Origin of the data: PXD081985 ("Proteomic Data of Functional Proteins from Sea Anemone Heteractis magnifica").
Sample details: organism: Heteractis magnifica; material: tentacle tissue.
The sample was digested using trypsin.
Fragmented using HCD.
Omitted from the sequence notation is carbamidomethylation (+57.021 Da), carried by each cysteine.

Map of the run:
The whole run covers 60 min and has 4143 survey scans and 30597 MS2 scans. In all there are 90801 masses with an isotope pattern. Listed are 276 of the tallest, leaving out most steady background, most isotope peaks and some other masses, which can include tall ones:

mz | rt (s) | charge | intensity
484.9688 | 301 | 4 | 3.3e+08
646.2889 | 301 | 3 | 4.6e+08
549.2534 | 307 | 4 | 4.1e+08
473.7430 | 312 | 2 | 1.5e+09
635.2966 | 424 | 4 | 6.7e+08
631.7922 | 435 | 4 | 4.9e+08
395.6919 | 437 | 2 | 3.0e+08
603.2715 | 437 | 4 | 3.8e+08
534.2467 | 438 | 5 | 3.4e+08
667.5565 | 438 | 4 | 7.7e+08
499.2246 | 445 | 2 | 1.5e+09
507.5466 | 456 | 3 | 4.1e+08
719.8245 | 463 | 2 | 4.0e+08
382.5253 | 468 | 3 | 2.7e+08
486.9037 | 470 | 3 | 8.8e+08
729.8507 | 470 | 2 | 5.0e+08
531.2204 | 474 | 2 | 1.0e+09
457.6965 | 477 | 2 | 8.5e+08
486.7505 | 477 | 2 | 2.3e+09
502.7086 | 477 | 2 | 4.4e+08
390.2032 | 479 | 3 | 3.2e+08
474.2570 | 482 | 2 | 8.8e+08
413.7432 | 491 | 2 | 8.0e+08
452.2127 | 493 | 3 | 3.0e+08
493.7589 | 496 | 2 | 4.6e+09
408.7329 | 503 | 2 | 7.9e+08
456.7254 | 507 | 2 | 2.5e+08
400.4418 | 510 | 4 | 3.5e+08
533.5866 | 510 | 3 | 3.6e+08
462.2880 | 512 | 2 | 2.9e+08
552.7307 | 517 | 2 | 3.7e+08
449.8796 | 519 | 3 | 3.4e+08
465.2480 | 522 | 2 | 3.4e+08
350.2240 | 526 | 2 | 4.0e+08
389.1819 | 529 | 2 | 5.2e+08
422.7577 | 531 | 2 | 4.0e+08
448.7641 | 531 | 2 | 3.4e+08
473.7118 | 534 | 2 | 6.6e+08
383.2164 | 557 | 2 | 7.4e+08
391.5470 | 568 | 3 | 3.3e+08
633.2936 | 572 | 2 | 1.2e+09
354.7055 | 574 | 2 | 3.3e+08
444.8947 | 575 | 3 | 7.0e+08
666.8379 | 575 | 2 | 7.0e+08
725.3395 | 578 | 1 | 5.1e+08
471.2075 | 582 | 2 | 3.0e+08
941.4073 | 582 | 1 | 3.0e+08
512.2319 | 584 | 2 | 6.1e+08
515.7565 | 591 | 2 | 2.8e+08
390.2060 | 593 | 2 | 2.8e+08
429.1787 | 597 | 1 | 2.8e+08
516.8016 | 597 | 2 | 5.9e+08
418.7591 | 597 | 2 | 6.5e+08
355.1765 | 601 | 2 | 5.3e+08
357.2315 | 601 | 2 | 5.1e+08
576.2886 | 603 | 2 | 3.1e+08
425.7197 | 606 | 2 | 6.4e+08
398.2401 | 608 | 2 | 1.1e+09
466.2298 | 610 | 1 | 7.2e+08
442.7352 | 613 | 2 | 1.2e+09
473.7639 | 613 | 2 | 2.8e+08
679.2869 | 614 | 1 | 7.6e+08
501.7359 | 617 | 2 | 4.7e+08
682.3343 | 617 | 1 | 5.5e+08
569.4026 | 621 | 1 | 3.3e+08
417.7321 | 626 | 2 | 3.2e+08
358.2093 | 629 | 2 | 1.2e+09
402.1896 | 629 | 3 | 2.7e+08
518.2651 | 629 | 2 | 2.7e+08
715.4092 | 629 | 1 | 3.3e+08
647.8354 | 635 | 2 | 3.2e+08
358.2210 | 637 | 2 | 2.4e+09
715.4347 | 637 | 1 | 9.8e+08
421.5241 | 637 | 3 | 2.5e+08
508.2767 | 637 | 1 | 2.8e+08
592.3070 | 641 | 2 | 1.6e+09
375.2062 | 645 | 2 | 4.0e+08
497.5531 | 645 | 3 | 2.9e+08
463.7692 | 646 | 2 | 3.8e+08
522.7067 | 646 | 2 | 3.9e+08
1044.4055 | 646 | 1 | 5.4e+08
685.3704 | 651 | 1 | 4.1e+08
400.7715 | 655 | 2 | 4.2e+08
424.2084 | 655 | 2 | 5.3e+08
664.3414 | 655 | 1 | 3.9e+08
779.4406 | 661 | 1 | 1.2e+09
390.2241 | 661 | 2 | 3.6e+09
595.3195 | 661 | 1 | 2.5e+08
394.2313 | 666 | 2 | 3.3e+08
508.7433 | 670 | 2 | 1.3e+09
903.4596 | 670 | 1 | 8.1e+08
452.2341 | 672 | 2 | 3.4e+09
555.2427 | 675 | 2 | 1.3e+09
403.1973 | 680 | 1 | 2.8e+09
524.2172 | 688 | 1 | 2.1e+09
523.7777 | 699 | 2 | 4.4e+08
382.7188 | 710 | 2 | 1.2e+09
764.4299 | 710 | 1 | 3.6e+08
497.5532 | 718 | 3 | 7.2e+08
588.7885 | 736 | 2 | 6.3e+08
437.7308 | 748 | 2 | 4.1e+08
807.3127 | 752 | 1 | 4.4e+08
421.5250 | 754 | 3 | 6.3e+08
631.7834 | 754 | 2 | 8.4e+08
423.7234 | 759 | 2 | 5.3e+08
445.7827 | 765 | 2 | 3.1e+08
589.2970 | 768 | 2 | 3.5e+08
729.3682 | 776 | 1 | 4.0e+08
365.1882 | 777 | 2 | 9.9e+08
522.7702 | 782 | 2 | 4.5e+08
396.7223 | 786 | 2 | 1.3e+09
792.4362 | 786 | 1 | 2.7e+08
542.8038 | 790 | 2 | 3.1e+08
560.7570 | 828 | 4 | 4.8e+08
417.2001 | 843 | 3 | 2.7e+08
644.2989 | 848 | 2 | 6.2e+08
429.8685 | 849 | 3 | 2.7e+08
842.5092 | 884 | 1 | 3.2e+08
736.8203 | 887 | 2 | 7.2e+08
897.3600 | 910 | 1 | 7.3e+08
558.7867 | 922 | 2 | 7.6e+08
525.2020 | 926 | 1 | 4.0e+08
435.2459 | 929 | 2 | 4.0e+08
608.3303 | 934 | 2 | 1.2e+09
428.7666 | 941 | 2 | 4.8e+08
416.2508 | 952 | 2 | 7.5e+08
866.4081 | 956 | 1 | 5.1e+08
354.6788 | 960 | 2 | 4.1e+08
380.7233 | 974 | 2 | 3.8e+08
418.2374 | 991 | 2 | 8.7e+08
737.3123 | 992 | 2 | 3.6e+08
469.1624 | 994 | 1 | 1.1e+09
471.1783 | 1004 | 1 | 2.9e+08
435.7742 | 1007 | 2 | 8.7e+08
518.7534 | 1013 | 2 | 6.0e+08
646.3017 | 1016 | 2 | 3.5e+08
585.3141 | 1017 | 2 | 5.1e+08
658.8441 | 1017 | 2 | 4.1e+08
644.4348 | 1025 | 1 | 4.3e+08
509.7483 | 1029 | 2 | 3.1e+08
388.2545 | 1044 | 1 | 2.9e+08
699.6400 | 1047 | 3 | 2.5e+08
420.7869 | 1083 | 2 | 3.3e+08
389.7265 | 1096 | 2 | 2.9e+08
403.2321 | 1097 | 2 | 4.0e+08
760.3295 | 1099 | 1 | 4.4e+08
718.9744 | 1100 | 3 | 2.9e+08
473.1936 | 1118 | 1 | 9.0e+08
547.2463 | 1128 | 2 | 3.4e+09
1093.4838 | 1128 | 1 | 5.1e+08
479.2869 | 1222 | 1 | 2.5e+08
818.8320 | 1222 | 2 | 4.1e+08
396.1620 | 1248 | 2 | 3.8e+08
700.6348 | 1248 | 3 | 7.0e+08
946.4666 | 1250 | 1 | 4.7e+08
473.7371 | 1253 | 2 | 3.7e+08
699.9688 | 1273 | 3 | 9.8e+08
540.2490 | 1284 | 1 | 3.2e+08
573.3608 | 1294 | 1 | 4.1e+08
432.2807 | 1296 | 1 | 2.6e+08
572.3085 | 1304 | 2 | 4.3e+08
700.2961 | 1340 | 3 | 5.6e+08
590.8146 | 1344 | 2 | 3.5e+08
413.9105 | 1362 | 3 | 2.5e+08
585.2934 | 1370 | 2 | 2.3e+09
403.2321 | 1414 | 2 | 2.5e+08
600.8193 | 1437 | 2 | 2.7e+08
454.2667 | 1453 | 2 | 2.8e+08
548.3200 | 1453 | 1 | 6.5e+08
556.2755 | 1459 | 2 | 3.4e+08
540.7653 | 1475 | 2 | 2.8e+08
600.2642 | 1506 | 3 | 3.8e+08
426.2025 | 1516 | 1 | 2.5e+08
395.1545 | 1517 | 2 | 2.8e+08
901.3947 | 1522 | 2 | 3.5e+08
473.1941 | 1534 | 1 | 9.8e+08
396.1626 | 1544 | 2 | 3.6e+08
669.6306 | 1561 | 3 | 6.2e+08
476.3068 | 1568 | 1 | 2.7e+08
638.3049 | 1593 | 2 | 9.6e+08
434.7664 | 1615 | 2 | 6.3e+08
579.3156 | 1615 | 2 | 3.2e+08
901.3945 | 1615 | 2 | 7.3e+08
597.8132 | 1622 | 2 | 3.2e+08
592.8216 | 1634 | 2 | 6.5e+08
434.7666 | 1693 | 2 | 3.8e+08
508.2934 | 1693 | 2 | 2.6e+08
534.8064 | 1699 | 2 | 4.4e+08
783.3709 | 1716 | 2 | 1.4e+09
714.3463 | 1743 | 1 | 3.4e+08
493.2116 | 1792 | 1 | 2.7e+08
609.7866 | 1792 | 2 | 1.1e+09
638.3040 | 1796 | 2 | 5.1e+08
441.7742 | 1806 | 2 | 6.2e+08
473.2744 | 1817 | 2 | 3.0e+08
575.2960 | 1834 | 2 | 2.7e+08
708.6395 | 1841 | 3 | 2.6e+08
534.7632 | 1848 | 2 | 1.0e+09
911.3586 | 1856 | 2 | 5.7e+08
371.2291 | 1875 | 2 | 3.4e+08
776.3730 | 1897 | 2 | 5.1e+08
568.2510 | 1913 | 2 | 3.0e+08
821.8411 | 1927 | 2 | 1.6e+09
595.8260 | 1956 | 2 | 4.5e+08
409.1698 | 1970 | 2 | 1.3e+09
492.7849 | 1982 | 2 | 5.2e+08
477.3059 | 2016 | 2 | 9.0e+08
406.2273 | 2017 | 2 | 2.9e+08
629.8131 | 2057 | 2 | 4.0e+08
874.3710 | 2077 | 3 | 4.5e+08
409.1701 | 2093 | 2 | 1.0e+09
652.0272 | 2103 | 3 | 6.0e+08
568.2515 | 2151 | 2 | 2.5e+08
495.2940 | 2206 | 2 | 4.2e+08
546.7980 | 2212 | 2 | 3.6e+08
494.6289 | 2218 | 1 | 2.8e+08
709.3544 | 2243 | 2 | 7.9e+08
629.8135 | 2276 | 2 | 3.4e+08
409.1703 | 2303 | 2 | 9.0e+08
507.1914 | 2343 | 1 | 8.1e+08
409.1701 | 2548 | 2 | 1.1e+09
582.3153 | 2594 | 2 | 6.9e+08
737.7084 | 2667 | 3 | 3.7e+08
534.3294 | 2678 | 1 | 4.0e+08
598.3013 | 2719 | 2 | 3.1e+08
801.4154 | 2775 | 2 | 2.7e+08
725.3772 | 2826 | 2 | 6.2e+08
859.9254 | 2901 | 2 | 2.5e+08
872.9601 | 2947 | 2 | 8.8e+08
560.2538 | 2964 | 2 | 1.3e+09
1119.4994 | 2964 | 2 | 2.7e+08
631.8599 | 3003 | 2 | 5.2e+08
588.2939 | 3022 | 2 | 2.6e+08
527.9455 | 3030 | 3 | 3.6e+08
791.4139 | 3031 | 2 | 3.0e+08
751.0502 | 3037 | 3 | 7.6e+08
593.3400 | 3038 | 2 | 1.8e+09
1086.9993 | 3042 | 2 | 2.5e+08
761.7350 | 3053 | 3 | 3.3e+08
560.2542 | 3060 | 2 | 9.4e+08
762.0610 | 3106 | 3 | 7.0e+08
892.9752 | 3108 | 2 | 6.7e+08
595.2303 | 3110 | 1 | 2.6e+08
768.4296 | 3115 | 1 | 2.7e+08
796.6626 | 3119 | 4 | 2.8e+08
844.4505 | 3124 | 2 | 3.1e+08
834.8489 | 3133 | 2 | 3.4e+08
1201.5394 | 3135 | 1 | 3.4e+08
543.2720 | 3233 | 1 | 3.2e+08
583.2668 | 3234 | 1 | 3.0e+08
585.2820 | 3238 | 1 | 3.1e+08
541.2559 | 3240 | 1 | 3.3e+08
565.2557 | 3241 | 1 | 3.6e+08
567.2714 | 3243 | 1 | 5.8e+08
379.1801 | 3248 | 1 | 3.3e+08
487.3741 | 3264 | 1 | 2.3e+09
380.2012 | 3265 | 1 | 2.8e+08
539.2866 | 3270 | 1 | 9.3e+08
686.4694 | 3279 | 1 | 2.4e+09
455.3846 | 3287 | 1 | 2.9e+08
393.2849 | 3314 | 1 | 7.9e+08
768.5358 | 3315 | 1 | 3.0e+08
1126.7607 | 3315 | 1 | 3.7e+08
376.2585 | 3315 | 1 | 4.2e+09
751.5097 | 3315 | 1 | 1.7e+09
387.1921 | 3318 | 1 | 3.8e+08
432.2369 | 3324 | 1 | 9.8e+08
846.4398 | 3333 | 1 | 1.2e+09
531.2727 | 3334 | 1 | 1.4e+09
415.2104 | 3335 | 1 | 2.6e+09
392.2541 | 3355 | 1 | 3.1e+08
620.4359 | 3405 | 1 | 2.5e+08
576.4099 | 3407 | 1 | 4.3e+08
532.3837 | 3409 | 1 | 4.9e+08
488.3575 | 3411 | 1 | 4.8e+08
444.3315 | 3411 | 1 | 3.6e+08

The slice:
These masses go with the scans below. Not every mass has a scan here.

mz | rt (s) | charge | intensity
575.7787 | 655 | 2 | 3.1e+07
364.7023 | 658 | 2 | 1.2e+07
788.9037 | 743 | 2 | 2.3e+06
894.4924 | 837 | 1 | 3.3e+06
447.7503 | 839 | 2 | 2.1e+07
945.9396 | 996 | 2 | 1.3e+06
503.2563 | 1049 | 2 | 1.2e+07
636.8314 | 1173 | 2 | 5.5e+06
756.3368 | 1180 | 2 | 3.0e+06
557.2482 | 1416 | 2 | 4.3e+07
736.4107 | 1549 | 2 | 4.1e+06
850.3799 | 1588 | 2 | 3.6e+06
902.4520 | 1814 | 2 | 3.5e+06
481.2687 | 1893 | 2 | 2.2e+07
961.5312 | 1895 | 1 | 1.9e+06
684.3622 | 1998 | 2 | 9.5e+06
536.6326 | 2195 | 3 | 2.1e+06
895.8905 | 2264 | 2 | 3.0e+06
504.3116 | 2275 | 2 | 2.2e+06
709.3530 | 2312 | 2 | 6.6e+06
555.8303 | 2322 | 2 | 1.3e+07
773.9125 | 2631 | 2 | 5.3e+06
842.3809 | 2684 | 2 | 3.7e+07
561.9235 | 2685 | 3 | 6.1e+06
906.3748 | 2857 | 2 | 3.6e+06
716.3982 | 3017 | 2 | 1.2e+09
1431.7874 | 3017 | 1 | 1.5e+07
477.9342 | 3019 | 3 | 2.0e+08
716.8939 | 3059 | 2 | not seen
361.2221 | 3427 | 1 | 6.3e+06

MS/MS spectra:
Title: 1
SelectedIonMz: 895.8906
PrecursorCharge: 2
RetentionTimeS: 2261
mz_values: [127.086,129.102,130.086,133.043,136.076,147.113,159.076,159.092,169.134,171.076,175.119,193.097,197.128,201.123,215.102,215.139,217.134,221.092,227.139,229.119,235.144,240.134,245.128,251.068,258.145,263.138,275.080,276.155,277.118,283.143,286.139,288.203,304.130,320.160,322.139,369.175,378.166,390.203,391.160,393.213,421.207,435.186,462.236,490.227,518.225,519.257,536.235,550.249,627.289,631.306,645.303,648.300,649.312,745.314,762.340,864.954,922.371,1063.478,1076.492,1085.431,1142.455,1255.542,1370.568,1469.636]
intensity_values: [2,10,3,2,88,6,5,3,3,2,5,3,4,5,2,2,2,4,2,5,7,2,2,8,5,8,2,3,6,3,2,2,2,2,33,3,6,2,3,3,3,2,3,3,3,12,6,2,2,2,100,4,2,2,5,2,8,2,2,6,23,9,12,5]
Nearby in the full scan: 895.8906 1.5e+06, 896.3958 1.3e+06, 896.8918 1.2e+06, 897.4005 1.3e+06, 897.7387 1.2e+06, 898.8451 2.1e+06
Potential peptides:
* TGYVDLGYCNEGWEK (confidence 0.99)
Peak assignments: 147.113 y1 +K; 276.155 y2 +E; 462.236 y3 +W; 519.257 y4 +G; 648.300 y5 +E; 762.340 y6 +N; 922.371 y7 +C; 1085.431 y8 +Y; 1142.455 y9 +G; 1255.542 y10 +L; 1370.568 y11 +D; 1469.636 y12 +V; 159.076 b2 +TG; 322.139 b3 +Y; 421.207 b4 +V; 536.235 b5 +D; 129.102 y1-H2O; 130.086 y1-NH3; 258.145 y2-H2O; 745.314 y6-NH3; 304.130 b3-H2O; 518.225 b5-H2O; 631.306 b6-H2O; 393.213 a4; 193.097 int(GY-CO); 201.123 int(DL-CO); 215.102 int(VD); 221.092 int(GY); 229.119 int(DL); 235.144 int(YV-CO); 263.138 int(YV); 275.080 int(CN); 286.139 int(DLG); 320.160 int(GYV); 378.166 int(YVD); 435.186 int(GYVD); 133.043 imm C(cam); 136.076 imm Y; 159.092 imm W

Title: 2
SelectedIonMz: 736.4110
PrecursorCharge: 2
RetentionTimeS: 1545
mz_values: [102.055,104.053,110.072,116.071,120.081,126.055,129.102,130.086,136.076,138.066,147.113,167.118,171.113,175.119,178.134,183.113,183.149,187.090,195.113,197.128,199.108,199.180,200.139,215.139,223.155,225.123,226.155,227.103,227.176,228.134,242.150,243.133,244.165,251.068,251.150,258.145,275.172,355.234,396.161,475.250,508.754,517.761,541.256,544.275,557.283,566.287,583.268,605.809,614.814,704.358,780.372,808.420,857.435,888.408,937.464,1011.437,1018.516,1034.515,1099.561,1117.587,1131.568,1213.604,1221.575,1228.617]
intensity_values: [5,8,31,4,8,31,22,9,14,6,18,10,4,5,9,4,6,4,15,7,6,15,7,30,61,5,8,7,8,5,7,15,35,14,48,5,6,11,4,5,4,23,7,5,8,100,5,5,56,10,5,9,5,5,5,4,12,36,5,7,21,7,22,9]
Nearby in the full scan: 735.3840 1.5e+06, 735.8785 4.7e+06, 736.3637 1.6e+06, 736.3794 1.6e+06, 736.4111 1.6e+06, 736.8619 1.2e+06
Potential peptides:
* LLQVSNITQAEQK (confidence 0.99)
Peak assignments: 147.113 y1 +K; 275.172 y2 +Q; 475.250 y4 +AE; 704.358 y6 +TQ; 1018.516 y9 +SNI; 1117.587 y10 +V; 227.176 b2 +LL; 355.234 b3 +Q; 129.102 y1-H2O; 130.086 y1-NH3; 258.145 y2-NH3; 1228.617 y11-NH3; 614.814 y11-NH3(2+); 199.180 a2; 102.055 imm E

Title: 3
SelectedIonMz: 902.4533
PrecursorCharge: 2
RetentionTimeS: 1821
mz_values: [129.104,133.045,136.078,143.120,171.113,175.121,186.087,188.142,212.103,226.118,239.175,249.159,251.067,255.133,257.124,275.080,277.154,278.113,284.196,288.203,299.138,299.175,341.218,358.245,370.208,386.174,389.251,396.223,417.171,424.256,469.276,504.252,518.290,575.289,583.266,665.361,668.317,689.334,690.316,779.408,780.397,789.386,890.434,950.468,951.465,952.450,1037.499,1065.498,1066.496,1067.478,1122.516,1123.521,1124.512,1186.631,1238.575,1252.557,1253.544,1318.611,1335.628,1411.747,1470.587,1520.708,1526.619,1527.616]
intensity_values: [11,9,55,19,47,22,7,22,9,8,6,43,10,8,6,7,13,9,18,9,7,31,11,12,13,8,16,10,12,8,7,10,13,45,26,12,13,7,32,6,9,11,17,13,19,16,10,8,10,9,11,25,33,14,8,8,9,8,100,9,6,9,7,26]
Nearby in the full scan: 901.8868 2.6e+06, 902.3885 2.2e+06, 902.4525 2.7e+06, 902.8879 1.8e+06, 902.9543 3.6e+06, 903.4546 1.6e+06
Potential peptides:
* AVLGQPNSFTVN[+0.9840]ASNAGR (confidence 0.99)
Peak assignments: 175.121 y1 +R; 504.252 y5; 575.289 y6 +A; 690.316 y7 +N[+0.9840]; 789.386 y8 +V; 890.434 y9 +T; 1037.499 y10 +F; 1238.575 y12 +NS; 1335.628 y13 +P; 668.317 y13(2+); 1520.708 y15 +GQ; 171.113 b2 +AV; 284.196 b3 +L; 341.218 b4 +G; 469.276 b5 +Q; 1318.611 y13-NH3; 143.120 a2; 186.087 int(GQ); 212.103 int(PN); 226.118 int(QP); 396.223 int(LGQP)

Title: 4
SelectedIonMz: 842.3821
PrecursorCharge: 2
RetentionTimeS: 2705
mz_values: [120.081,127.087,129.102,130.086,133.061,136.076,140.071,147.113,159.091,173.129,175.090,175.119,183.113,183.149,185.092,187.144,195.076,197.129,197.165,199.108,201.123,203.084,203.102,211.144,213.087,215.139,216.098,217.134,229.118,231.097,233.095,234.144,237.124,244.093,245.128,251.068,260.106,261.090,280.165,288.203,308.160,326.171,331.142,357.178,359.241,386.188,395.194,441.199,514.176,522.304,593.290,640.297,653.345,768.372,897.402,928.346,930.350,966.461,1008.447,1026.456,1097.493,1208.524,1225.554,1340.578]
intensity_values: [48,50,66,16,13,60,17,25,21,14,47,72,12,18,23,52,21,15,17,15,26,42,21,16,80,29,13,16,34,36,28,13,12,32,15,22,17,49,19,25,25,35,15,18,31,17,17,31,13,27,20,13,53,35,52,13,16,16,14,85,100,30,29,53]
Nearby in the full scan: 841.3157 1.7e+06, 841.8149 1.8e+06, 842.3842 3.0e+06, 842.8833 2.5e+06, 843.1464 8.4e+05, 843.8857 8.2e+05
Potential peptides:
* ETLDQAEEDMYALR (confidence 0.99)
Peak assignments: 175.119 y1 +R; 288.203 y2 +L; 359.241 y3 +A; 522.304 y4 +Y; 653.345 y5 +M; 768.372 y6 +D; 1026.456 y8 +EE; 1097.493 y9 +A; 1225.554 y10 +Q; 1340.578 y11 +D; 231.097 b2 +ET; 1008.447 y8-H2O; 1208.524 y10-NH3; 213.087 b2-H2O; 326.171 b3-H2O; 441.199 b4-H2O; 640.297 b6-H2O; 203.102 a2; 187.144 int(TL-CO); 197.129 int(TL-H2O); 201.123 int(LD-CO); 215.139 int(TL); 216.098 int(DQ-CO); 229.118 int(LD); 244.093 int(DQ); 357.178 int(LDQ); 136.076 imm Y

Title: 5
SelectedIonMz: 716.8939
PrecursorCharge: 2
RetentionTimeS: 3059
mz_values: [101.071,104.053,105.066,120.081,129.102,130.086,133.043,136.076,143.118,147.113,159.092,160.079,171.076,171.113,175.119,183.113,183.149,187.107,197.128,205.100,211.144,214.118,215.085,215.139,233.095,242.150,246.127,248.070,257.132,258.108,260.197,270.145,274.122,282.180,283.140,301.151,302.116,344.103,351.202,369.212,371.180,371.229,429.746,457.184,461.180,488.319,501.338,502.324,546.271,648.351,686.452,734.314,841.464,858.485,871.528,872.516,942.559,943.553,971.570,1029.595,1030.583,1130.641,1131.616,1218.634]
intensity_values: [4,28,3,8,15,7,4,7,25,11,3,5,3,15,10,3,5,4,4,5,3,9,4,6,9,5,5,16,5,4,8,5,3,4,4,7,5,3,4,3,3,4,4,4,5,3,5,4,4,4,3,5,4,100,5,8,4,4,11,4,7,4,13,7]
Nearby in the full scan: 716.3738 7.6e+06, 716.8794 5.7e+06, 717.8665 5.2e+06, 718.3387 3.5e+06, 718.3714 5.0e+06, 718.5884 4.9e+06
Potential peptides:
* GIMTSAGEAILQ[+0.9840]IK (confidence 0.85)
* GIMTSAGEAILQIK selected as M+1 (confidence 0.05)
Peak assignments under the best match: 147.113 y1 +K; 260.197 y2 +I; 502.324 y4 +LQ[+0.9840]; 686.452 y6 +AI; 872.516 y8 +GE; 943.553 y9 +A; 1030.583 y10 +S; 1131.616 y11 +T; 171.113 b2 +GI; 129.102 y1-H2O; 130.086 y1-NH3; 371.229 y3-H2O; 143.118 a2; 258.108 int(AGE); 104.053 imm M

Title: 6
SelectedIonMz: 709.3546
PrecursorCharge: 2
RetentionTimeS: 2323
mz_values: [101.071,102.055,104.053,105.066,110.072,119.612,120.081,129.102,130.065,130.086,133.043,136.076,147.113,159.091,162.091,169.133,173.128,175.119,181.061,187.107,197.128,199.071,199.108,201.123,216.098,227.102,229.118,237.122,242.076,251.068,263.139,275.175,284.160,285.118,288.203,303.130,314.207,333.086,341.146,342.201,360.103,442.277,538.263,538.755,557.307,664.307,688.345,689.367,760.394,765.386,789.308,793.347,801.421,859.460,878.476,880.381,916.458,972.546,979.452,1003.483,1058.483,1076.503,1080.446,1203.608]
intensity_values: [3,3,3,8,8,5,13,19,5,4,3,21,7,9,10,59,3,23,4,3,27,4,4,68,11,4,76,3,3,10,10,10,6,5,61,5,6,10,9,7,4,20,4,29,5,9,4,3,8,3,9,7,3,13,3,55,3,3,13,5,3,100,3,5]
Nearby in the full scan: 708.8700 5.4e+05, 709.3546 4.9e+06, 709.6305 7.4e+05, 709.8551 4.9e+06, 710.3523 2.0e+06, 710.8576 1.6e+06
Potential peptides:
* DLIPVSECTDIR (confidence 0.98)
Peak assignments: 175.119 y1 +R; 288.203 y2 +I; 664.307 y5 +CTD; 793.347 y6 +E; 880.381 y7 +S; 979.452 y8 +V; 1076.503 y9 +P; 538.755 y9(2+); 229.118 b2 +DL; 342.201 b3 +I; 1058.483 y9-H2O; 201.123 a2; 314.207 a3; 169.133 int(PV-CO); 187.107 int(VS); 197.128 int(PV); 284.160 int(PVS); 102.055 imm E; 133.043 imm C(cam)

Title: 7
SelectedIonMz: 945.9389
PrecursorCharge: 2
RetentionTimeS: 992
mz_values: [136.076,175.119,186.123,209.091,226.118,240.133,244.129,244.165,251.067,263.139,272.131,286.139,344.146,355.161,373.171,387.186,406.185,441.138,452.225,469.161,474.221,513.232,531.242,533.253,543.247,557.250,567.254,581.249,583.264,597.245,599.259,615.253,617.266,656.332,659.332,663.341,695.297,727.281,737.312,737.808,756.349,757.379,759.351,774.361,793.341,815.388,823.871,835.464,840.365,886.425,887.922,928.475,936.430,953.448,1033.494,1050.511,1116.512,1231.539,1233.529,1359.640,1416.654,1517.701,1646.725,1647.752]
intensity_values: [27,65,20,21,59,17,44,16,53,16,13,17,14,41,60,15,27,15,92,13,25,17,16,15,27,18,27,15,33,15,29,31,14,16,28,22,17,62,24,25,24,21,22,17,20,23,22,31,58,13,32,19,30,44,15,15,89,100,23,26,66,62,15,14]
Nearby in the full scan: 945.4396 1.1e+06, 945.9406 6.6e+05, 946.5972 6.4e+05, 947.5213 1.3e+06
Potential peptides:
* DKETGKDYLLCDYNR selected as M+1 (confidence 0.99)
Peak assignments: 175.119 y1 +R; 452.225 y3 +YN; 567.254 y4 +D; 727.281 y5 +C; 840.365 y6 +L; 953.448 y7 +L; 1116.512 y8 +Y; 1231.539 y9 +D; 1359.640 y10 +K; 1416.654 y11 +G; 1517.701 y12 +T; 759.351 y12(2+); 823.871 y13(2+) +E; 887.922 y14(2+) +K; 244.129 b2 +DK; 373.171 b3 +E; 474.221 b4 +T; 531.242 b5 +G; 659.332 b6 +K; 774.361 b7 +D; 1050.511 b9 +YL; 272.131 y2-NH3; 226.118 b2-H2O; 355.161 b3-H2O; 513.232 b5-H2O; 756.349 b7-H2O; 936.430 prec-H2O(2+); 186.123 int(GK); 136.076 imm Y

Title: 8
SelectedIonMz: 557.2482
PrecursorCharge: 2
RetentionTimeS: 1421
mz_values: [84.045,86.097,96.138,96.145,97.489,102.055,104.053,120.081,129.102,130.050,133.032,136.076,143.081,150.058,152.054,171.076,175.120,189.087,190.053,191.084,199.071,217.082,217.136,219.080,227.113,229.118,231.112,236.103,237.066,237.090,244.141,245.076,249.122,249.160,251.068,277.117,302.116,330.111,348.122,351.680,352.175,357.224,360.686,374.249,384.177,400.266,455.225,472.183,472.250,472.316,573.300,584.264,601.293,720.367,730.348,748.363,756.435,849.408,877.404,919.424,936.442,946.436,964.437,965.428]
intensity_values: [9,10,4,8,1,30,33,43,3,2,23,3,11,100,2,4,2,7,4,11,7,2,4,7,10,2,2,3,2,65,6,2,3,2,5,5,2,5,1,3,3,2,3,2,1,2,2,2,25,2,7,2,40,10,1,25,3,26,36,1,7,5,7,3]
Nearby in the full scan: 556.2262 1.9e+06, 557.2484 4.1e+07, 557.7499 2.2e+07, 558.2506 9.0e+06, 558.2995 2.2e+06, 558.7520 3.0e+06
Potential peptides:
* SRIDEFESM (confidence 0.99)
Peak assignments: 150.058 y1 +M; 237.090 y2 +S; 244.141 b2 +SR; 357.224 b3 +I; 472.250 b4 +D; 601.293 b5 +E; 748.363 b6 +F; 877.404 b7 +E; 964.437 b8 +S; 219.080 y2-H2O; 348.122 y3-H2O; 227.113 b2-NH3; 455.225 b4-NH3; 584.264 b5-NH3; 730.348 b6-H2O; 573.300 a5; 720.367 a6; 849.408 a7; 936.442 a8; 189.087 int(ES-CO); 199.071 int(ES-H2O); 217.082 int(ES); 229.118 int(ID); 245.076 int(DE); 249.122 int(EF-CO); 277.117 int(EF); 84.045 imm E-H2O; 86.097 imm L/I; 102.055 imm E; 104.053 imm M; 120.081 imm F

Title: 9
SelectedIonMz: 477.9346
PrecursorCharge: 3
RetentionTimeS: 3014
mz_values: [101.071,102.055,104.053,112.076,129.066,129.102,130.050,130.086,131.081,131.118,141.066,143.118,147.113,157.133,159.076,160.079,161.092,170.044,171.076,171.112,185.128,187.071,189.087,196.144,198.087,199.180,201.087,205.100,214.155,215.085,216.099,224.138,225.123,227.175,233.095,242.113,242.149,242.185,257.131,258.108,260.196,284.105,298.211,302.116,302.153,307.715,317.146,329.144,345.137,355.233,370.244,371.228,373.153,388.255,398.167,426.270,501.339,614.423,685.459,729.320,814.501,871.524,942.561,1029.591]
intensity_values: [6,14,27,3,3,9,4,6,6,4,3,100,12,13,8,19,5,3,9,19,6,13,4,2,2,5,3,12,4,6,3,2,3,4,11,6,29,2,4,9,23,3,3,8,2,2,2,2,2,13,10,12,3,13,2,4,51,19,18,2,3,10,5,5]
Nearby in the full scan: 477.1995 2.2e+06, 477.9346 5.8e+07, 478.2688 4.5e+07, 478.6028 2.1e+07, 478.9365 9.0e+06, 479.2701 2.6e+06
Against scan 5, this peptide measures about 0.99 Da lighter. Recurring here: scan 5's b2, y1 and y2. Shifted by that mass: scan 5's y4 to 501.339, y6 to 685.459, y8 to 871.524, y9 to 942.561, y10 to 1029.591.
Potential peptides:
* GIMTSAGEAILQIK (confidence 0.99)
Peak assignments: 147.113 y1 +K; 260.196 y2 +I; 388.255 y3 +Q; 501.339 y4 +L; 614.423 y5 +I; 307.715 y5(2+); 685.459 y6 +A; 814.501 y7 +E; 871.524 y8 +G; 942.561 y9 +A; 1029.591 y10 +S; 171.112 b2 +GI; 302.153 b3 +M; 129.102 y1-H2O; 130.086 y1-NH3; 242.185 y2-H2O; 370.244 y3-H2O; 371.228 y3-NH3; 729.320 b8-H2O; 143.118 a2; 129.066 int(AG); 131.081 int(SA-CO); 141.066 int(SA-H2O); 157.133 int(AI-CO); 159.076 int(SA); 161.092 int(TS-CO); 171.076 int(TS-H2O); 185.128 int(AI); 187.071 int(GE); 189.087 int(TS); 198.087 int(SAG-H2O); 199.180 int(IL-CO); 201.087 int(EA); 205.100 int(MT-CO); 214.155 int(LQ-CO); 215.085 int(MT-H2O); 216.099 int(SAG); 227.175 int(IL); 233.095 int(MT); 242.149 int(LQ); 258.108 int(AGE); 298.211 int(AIL); 317.146 int(TSAG); 329.144 int(AGEA); 345.137 int(SAGE); 355.233 int(ILQ); 426.270 int(AILQ); 101.071 imm Q; 102.055 imm E; 104.053 imm M

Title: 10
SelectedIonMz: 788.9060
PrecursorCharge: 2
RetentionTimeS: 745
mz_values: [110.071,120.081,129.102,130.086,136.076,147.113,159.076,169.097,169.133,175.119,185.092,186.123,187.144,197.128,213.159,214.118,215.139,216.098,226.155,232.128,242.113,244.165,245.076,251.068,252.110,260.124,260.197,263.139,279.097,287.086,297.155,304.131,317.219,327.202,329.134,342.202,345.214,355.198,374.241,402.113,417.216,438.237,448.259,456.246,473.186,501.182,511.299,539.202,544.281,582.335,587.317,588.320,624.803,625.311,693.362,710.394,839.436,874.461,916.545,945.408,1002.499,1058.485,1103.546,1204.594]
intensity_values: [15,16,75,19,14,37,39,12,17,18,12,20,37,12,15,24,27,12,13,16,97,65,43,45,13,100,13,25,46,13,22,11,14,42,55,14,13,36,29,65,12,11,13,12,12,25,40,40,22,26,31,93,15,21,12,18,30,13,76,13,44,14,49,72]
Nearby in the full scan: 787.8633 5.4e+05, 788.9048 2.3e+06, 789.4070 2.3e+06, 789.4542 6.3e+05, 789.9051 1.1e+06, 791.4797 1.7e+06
Potential peptides: none found

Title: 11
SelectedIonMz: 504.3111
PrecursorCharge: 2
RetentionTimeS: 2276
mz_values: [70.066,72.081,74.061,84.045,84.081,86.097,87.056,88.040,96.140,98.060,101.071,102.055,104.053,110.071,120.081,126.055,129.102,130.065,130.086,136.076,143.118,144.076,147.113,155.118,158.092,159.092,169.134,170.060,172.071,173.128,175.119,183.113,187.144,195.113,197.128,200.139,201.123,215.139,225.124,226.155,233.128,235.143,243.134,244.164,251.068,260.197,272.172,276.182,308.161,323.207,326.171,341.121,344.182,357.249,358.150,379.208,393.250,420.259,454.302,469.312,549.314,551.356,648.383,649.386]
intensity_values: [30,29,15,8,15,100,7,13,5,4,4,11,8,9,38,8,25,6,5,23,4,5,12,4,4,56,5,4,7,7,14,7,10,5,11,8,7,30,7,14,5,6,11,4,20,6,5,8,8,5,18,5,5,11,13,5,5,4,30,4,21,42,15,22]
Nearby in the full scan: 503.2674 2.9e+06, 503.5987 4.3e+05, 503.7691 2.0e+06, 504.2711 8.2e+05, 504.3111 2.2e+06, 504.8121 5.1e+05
Potential peptides:
* ELTLPPPKL (confidence 0.95)
Peak assignments: 260.197 y2 +KL; 357.249 y3 +P; 454.302 y4 +P; 551.356 y5 +P; 276.182 y5(2+); 243.134 b2 +EL; 344.182 b3 +T; 225.124 b2-H2O; 326.171 b3-H2O; 102.055 a1; 215.139 a2; 323.207 int(PPK); 420.259 int(PPPK); 70.066 imm P; 74.061 imm T; 84.045 imm E-H2O; 84.081 imm K-NH3; 86.097 imm L/I

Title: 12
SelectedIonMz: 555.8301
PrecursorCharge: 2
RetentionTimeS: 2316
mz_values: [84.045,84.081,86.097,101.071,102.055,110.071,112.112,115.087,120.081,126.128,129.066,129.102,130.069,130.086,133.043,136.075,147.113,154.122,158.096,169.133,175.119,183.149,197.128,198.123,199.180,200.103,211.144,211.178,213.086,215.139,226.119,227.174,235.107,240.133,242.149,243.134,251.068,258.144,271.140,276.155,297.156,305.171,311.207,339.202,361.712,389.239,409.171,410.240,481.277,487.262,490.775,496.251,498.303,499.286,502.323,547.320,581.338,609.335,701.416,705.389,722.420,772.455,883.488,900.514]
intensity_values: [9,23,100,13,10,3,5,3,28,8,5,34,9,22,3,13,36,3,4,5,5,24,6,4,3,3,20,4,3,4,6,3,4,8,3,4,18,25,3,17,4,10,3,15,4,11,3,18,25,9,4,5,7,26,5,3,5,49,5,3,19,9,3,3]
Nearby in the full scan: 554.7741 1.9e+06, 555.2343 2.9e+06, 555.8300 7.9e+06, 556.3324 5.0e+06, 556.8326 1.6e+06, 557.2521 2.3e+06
Potential peptides:
* [+26.0157]-LAQAAQLLEK (confidence 0.90)
Peak assignments: 147.113 y1 +K; 276.155 y2 +E; 389.239 y3 +L; 502.323 y4 +L; 701.416 y6 +AQ; 772.455 y7 +A; 900.514 y8 +Q; 211.144 b2 +[+26.0157]-LA; 339.202 b3 +Q; 410.240 b4 +A; 481.277 b5 +A; 609.335 b6 +Q; 722.420 b7 +L; 129.102 y1-H2O; 130.086 y1-NH3; 258.144 y2-H2O; 883.488 y8-NH3; 705.389 b7-NH3; 112.112 a1; 183.149 a2; 311.207 a3; 581.338 a6; 547.320 prec-NH3(2+); 199.180 int(LL-CO); 200.103 int(AQ); 215.139 int(LE-CO); 227.174 int(LL); 242.149 int(QL); 243.134 int(LE); 271.140 int(AQA); 84.045 imm E-H2O; 84.081 imm K-NH3; 86.097 imm L/I; 101.071 imm Q; 102.055 imm E

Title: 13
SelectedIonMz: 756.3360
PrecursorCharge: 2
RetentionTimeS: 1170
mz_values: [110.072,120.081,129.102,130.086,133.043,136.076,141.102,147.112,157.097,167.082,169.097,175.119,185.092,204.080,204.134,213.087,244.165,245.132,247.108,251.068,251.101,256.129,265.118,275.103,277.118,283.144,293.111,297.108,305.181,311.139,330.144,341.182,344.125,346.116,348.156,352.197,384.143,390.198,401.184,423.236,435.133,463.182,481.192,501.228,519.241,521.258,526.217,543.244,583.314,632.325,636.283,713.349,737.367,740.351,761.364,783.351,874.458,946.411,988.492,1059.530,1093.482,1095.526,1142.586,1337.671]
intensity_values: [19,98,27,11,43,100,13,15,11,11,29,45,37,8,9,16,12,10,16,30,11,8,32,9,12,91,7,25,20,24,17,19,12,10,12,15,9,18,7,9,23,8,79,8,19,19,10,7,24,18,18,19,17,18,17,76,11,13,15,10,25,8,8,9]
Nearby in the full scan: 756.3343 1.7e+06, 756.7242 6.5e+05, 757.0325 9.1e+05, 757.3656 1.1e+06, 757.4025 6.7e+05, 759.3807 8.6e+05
Potential peptides: not identified

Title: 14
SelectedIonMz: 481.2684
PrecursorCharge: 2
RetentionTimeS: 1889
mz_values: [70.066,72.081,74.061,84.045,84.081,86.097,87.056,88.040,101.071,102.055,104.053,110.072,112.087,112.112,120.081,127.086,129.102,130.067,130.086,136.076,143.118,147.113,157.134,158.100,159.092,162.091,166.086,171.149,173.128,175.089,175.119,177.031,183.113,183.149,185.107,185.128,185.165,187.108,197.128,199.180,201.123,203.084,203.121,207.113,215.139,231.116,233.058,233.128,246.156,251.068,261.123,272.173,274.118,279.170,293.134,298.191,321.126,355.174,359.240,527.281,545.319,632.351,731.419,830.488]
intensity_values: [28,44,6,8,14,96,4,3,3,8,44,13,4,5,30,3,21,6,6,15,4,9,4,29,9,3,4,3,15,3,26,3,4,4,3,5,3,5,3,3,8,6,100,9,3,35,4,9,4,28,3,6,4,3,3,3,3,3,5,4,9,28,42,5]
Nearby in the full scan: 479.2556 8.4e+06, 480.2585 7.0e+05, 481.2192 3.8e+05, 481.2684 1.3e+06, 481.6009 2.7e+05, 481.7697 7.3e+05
Potential peptides:
* MVVSWIAR (confidence 0.99)
Peak assignments: 175.119 y1 +R; 246.156 y2 +A; 359.240 y3 +I; 545.319 y4 +W; 632.351 y5 +S; 731.419 y6 +V; 830.488 y7 +V; 231.116 b2 +MV; 203.121 a2; 157.134 int(IA-CO); 185.128 int(IA); 187.108 int(VS); 274.118 int(SW); 72.081 imm V; 86.097 imm L/I; 104.053 imm M; 112.087 imm R-NH3; 159.092 imm W

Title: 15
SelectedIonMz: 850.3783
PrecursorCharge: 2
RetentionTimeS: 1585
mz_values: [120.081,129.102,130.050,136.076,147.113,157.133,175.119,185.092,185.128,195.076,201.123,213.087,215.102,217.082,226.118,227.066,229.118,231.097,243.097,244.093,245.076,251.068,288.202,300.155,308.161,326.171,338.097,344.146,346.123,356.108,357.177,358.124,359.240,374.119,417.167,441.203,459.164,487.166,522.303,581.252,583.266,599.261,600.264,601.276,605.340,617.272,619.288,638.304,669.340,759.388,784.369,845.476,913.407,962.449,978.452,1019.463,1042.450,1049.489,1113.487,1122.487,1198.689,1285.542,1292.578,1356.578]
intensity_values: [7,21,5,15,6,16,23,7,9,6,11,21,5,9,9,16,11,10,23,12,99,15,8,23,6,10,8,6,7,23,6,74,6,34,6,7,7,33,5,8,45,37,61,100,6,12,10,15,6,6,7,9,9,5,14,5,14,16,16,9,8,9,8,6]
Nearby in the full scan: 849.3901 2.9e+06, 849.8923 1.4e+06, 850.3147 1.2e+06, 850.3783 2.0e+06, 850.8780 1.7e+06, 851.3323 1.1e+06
Against scan 4, this peptide measures about 15.99 Da heavier. Shared peaks include scan 4's b2, y1, y2, y3 and y4. Shifted by that mass: scan 4's y5 to 669.340, y6 to 784.369, y8 to 1042.450, y9 to 1113.487, y11 to 1356.578.
Potential peptides:
* ETLDQAEEDM[+15.9949]YALR (confidence 0.99)
Peak assignments: 175.119 y1 +R; 288.202 y2 +L; 359.240 y3 +A; 522.303 y4 +Y; 669.340 y5 +M[+15.9949]; 784.369 y6 +D; 913.407 y7 +E; 1042.450 y8 +E; 1113.487 y9 +A; 1356.578 y11 +DQ; 231.097 b2 +ET; 605.340 y5-CH4SO; 978.452 y8-CH4SO; 1049.489 y9-CH4SO; 1292.578 y11-CH4SO; 213.087 b2-H2O; 326.171 b3-H2O; 136.076 imm Y

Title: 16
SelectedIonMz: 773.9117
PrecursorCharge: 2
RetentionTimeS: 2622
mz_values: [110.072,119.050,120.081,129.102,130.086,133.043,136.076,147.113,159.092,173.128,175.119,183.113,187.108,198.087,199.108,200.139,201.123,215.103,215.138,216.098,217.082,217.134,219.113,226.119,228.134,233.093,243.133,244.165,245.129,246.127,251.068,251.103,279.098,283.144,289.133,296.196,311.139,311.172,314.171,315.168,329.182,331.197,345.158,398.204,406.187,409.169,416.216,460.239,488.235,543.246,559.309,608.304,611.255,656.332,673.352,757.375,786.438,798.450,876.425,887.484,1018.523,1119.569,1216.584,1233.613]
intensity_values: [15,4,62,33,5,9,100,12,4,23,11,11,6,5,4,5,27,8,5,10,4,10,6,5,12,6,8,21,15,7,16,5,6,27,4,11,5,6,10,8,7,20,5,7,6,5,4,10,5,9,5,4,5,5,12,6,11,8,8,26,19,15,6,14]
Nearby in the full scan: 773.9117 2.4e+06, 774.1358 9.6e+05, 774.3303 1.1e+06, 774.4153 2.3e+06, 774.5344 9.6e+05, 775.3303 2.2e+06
Potential peptides:
* ISLNTMTLNVESPK (confidence 0.99)
Peak assignments: 147.113 y1 +K; 244.165 y2 +P; 331.197 y3 +S; 460.239 y4 +E; 559.309 y5 +V; 673.352 y6 +N; 786.438 y7 +L; 887.484 y8 +T; 1018.523 y9 +M; 1119.569 y10 +T; 1233.613 y11 +N; 201.123 b2 +IS; 129.102 y1-H2O; 130.086 y1-NH3; 314.171 y3-NH3; 1216.584 y11-NH3; 608.304 y11-H2O(2+); 183.113 b2-H2O; 296.196 b3-H2O; 173.128 a2; 311.172 int(LNT-H2O); 315.168 int(SLN); 329.182 int(LNT); 416.216 int(SLNT)

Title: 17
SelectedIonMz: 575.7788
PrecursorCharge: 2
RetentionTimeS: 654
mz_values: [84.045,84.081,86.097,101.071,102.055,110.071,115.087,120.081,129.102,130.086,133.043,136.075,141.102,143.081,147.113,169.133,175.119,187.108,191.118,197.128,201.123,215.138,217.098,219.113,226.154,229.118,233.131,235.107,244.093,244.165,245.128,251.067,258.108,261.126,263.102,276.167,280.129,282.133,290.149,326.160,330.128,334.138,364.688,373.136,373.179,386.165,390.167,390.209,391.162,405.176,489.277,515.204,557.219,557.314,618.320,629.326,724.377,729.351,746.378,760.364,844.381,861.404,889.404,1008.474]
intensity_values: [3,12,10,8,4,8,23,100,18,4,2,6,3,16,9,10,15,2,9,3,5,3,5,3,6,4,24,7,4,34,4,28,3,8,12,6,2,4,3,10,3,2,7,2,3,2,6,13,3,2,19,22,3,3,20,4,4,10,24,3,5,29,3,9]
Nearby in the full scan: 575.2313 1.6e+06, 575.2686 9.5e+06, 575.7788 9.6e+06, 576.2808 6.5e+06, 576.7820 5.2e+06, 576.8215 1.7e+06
Potential peptides:
* AAFDQEVNTR (confidence 0.99)
Peak assignments: 175.119 y1 +R; 276.167 y2 +T; 390.209 y3 +N; 489.277 y4 +V; 618.320 y5 +E; 746.378 y6 +Q; 861.404 y7 +D; 1008.474 y8 +F; 143.081 b2 +AA; 290.149 b3 +F; 405.176 b4 +D; 373.179 y3-NH3; 729.351 y6-NH3; 364.688 y6-H2O(2+); 844.381 y7-NH3; 115.087 a2; 191.118 int(AF-CO); 201.123 int(EV-CO); 219.113 int(AF); 229.118 int(EV); 235.107 int(FD-CO); 244.093 int(DQ); 258.108 int(QE); 263.102 int(FD); 334.138 int(AFD); 373.136 int(DQE); 391.162 int(FDQ); 84.045 imm E-H2O; 101.071 imm Q; 102.055 imm E; 120.081 imm F

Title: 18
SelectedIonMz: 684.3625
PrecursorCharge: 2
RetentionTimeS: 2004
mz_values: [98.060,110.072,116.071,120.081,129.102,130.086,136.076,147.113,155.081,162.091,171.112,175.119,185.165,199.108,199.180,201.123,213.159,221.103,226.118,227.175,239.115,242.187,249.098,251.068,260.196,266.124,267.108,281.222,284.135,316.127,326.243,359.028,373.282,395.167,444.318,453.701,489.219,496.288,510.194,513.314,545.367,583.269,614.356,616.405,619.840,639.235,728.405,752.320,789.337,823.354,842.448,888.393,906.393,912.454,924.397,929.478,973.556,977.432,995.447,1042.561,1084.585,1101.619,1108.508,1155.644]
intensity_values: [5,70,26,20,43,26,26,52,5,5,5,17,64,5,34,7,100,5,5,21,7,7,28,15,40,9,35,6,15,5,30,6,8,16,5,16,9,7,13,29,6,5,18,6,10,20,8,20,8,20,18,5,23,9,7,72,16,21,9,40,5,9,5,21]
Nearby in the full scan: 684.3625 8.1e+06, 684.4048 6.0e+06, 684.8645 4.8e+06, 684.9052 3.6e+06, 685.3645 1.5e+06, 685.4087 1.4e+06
Potential peptides:
* [+42.0106]-SHQDELATAILK (confidence 0.99)
Peak assignments: 147.113 y1 +K; 260.196 y2 +L; 373.282 y3 +I; 444.318 y4 +A; 545.367 y5 +T; 616.405 y6 +A; 973.556 y9 +DEL; 1101.619 y10 +Q; 619.840 y11(2+) +H; 267.108 b2 +[+42.0106]-SH; 395.167 b3 +Q; 510.194 b4 +D; 639.235 b5 +E; 752.320 b6 +L; 823.354 b7 +A; 924.397 b8 +T; 995.447 b9 +A; 129.102 y1-H2O; 130.086 y1-NH3; 242.187 y2-H2O; 1084.585 y10-NH3; 249.098 b2-H2O; 906.393 b8-H2O; 453.701 b8-H2O(2+); 977.432 b9-H2O; 489.219 b9-H2O(2+); 239.115 a2; 199.180 int(IL-CO); 227.175 int(IL); 266.124 int(HQ); 110.072 imm H

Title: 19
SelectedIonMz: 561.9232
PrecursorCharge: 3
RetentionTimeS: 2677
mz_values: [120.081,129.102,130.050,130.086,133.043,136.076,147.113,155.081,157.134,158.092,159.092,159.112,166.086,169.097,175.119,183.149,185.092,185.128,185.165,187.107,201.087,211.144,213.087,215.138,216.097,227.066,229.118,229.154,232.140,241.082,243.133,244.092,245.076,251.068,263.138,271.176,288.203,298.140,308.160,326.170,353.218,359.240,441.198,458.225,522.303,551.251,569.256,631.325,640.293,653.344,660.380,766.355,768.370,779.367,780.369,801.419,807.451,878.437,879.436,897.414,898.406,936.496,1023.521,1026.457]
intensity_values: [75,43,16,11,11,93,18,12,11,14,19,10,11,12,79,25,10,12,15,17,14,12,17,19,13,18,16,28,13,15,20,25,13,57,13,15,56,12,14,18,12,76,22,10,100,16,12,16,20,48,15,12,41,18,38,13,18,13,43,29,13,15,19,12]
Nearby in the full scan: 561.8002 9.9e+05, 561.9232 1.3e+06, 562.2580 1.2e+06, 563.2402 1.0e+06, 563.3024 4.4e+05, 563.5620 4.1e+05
The same neutral mass as scan 4, at another charge and at about the same time. Recurring here: scan 4's y1, y2, y3, y4, y5, y6 and y8.
Potential peptides:
* ETLDQAEEDMYALR (confidence 0.99)
Peak assignments: 175.119 y1 +R; 288.203 y2 +L; 359.240 y3 +A; 522.303 y4 +Y; 653.344 y5 +M; 768.370 y6 +D; 897.414 y7 +E; 1026.457 y8 +E; 158.092 y1-NH3; 271.176 y2-NH3; 213.087 b2-H2O; 326.170 b3-H2O; 441.198 b4-H2O; 569.256 b5-H2O; 640.293 b6-H2O; 157.134 int(AL-CO); 185.128 int(AL); 201.087 int(AE); 215.138 int(TL); 216.097 int(DQ-CO); 227.066 int(ED-H2O); 229.118 int(LD); 244.092 int(DQ); 245.076 int(ED); 458.225 int(TLDQ); 136.076 imm Y

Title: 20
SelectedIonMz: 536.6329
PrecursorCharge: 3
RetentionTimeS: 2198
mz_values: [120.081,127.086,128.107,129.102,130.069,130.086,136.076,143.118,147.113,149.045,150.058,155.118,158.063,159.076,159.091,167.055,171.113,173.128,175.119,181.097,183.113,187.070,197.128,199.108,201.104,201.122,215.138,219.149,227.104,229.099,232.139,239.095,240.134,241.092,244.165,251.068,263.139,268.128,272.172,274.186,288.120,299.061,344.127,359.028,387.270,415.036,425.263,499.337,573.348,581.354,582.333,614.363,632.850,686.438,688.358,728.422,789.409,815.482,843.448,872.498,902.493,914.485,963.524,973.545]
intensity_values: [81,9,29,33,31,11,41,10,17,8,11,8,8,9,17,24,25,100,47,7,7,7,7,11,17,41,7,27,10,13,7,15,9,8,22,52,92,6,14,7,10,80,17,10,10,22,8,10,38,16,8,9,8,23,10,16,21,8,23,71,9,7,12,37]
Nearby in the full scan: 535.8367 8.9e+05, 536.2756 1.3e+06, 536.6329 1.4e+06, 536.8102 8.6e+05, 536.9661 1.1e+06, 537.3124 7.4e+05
Potential peptides:
* FVPTSLSYVDKVPR (confidence 0.99)
Peak assignments: 175.119 y1 +R; 272.172 y2 +P; 499.337 y4 +KV; 614.363 y5 +D; 963.524 y8 +SYV; 582.333 y10(2+) +SL; 632.850 y11(2+) +T; 219.149 a2; 120.081 imm F; 136.076 imm Y

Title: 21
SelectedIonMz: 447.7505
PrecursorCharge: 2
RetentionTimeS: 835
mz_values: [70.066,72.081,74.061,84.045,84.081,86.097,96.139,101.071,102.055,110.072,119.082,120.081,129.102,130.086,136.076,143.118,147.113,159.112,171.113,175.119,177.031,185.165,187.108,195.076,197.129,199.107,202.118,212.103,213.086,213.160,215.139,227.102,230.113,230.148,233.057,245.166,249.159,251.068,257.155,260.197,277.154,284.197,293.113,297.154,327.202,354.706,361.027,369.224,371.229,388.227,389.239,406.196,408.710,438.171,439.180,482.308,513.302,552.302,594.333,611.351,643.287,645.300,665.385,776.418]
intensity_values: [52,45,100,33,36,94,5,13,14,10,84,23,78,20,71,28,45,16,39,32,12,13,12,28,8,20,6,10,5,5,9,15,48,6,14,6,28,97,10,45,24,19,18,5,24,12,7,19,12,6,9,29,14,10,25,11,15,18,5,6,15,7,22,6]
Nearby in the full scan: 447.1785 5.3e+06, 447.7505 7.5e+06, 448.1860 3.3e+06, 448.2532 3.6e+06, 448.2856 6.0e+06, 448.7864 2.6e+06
Potential peptides:
* TQLYEIK (confidence 0.98)
Peak assignments: 147.113 y1 +K; 260.197 y2 +I; 389.239 y3 +E; 552.302 y4 +Y; 665.385 y5 +L; 230.113 b2 +TQ; 129.102 y1-H2O; 130.086 y1-NH3; 371.229 y3-H2O; 776.418 y6-NH3; 212.103 b2-H2O; 213.086 b2-NH3; 74.061 a1; 202.118 a2; 406.196 int(LYE); 84.045 imm E-H2O; 84.081 imm K-NH3; 86.097 imm L/I; 101.071 imm Q; 102.055 imm E; 136.076 imm Y

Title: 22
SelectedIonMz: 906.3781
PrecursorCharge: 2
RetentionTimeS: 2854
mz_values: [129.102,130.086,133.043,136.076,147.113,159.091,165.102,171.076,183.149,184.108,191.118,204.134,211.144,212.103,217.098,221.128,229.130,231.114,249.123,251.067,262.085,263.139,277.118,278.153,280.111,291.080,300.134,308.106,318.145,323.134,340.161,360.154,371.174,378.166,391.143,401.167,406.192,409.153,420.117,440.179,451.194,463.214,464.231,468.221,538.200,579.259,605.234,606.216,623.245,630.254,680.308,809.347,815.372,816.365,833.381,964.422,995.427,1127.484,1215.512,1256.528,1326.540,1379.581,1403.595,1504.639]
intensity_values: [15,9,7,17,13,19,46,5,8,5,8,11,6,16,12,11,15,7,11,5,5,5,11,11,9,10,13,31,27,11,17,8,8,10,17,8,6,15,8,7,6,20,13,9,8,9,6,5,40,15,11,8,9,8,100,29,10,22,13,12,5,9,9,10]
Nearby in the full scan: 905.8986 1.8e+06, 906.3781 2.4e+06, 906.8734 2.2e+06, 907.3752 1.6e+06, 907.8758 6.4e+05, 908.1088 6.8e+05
Potential peptides:
* FCTFEYMPICGSDGK (confidence 0.99)
Peak assignments: 147.113 y1 +K; 204.134 y2 +G; 406.192 y4 +SD; 463.214 y5 +G; 623.245 y6 +C; 833.381 y8 +PI; 964.422 y9 +M; 1127.484 y10 +Y; 1256.528 y11 +E; 1403.595 y12 +F; 1504.639 y13 +T; 308.106 b2 +FC; 409.153 b3 +T; 129.102 y1-H2O; 130.086 y1-NH3; 605.234 y6-H2O; 606.216 y6-NH3; 360.154 y7-NH3(2+); 815.372 y8-H2O; 391.143 b3-H2O; 280.111 a2; 183.149 int(PI-CO); 211.144 int(PI); 221.128 int(TF-CO); 231.114 int(TF-H2O); 249.123 int(TF); 262.085 int(CT); 277.118 int(FE); 371.174 int(PIC); 378.166 int(TFE); 420.117 int(CGSD); 440.179 int(FEY); 630.254 int(PICGSD); 133.043 imm C(cam); 136.076 imm Y

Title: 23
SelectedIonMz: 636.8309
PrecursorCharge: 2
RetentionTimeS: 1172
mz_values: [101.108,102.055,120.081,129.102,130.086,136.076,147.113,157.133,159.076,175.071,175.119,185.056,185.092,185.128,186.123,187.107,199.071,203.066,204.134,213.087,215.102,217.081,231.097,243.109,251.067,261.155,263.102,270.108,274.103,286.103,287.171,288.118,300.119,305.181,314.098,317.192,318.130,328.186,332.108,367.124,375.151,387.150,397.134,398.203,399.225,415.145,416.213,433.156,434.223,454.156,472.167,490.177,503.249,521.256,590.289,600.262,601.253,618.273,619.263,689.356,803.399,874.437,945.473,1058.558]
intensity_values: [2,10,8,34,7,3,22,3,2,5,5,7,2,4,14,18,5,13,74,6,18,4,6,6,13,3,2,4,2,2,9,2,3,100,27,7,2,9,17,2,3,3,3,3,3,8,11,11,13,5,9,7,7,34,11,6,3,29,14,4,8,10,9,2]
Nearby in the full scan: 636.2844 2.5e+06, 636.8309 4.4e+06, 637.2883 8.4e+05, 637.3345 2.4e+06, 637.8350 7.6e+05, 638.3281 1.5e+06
Potential peptides:
* DVLAANVSADAAR (confidence 0.99)
Peak assignments: 175.119 y1 +R; 317.192 y3 +AA; 590.289 y6 +SAD; 689.356 y7 +V; 803.399 y8 +N; 874.437 y9 +A; 945.473 y10 +A; 1058.558 y11 +L; 215.102 b2 +DV; 328.186 b3 +L; 399.225 b4 +A; 187.107 a2

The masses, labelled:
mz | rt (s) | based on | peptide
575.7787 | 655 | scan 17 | AAFDQEVNTR
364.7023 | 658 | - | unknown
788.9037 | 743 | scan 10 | unknown
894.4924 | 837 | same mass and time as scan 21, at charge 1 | TQLYEIK
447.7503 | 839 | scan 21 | TQLYEIK
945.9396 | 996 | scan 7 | DKETGKDYLLCDYNR selected as M+1
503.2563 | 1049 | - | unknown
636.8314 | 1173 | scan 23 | DVLAANVSADAAR
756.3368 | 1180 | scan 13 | unknown
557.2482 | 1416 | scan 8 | SRIDEFESM
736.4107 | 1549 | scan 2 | LLQVSNITQAEQK
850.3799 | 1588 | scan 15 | ETLDQAEEDM[+15.9949]YALR
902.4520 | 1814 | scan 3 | AVLGQPNSFTVN[+0.9840]ASNAGR
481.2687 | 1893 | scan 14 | MVVSWIAR
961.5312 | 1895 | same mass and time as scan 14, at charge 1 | MVVSWIAR
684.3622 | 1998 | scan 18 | [+42.0106]-SHQDELATAILK
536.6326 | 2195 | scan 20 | FVPTSLSYVDKVPR
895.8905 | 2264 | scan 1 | TGYVDLGYCNEGWEK
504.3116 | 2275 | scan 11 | ELTLPPPKL
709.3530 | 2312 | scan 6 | DLIPVSECTDIR
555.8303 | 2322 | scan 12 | [+26.0157]-LAQAAQLLEK
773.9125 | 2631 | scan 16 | ISLNTMTLNVESPK
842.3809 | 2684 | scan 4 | ETLDQAEEDMYALR
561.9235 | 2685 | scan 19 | ETLDQAEEDMYALR
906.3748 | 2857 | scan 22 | FCTFEYMPICGSDGK
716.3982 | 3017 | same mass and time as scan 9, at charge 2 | GIMTSAGEAILQIK
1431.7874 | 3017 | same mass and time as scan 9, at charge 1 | GIMTSAGEAILQIK
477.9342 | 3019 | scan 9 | GIMTSAGEAILQIK
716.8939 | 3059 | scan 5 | GIMTSAGEAILQ[+0.9840]IK
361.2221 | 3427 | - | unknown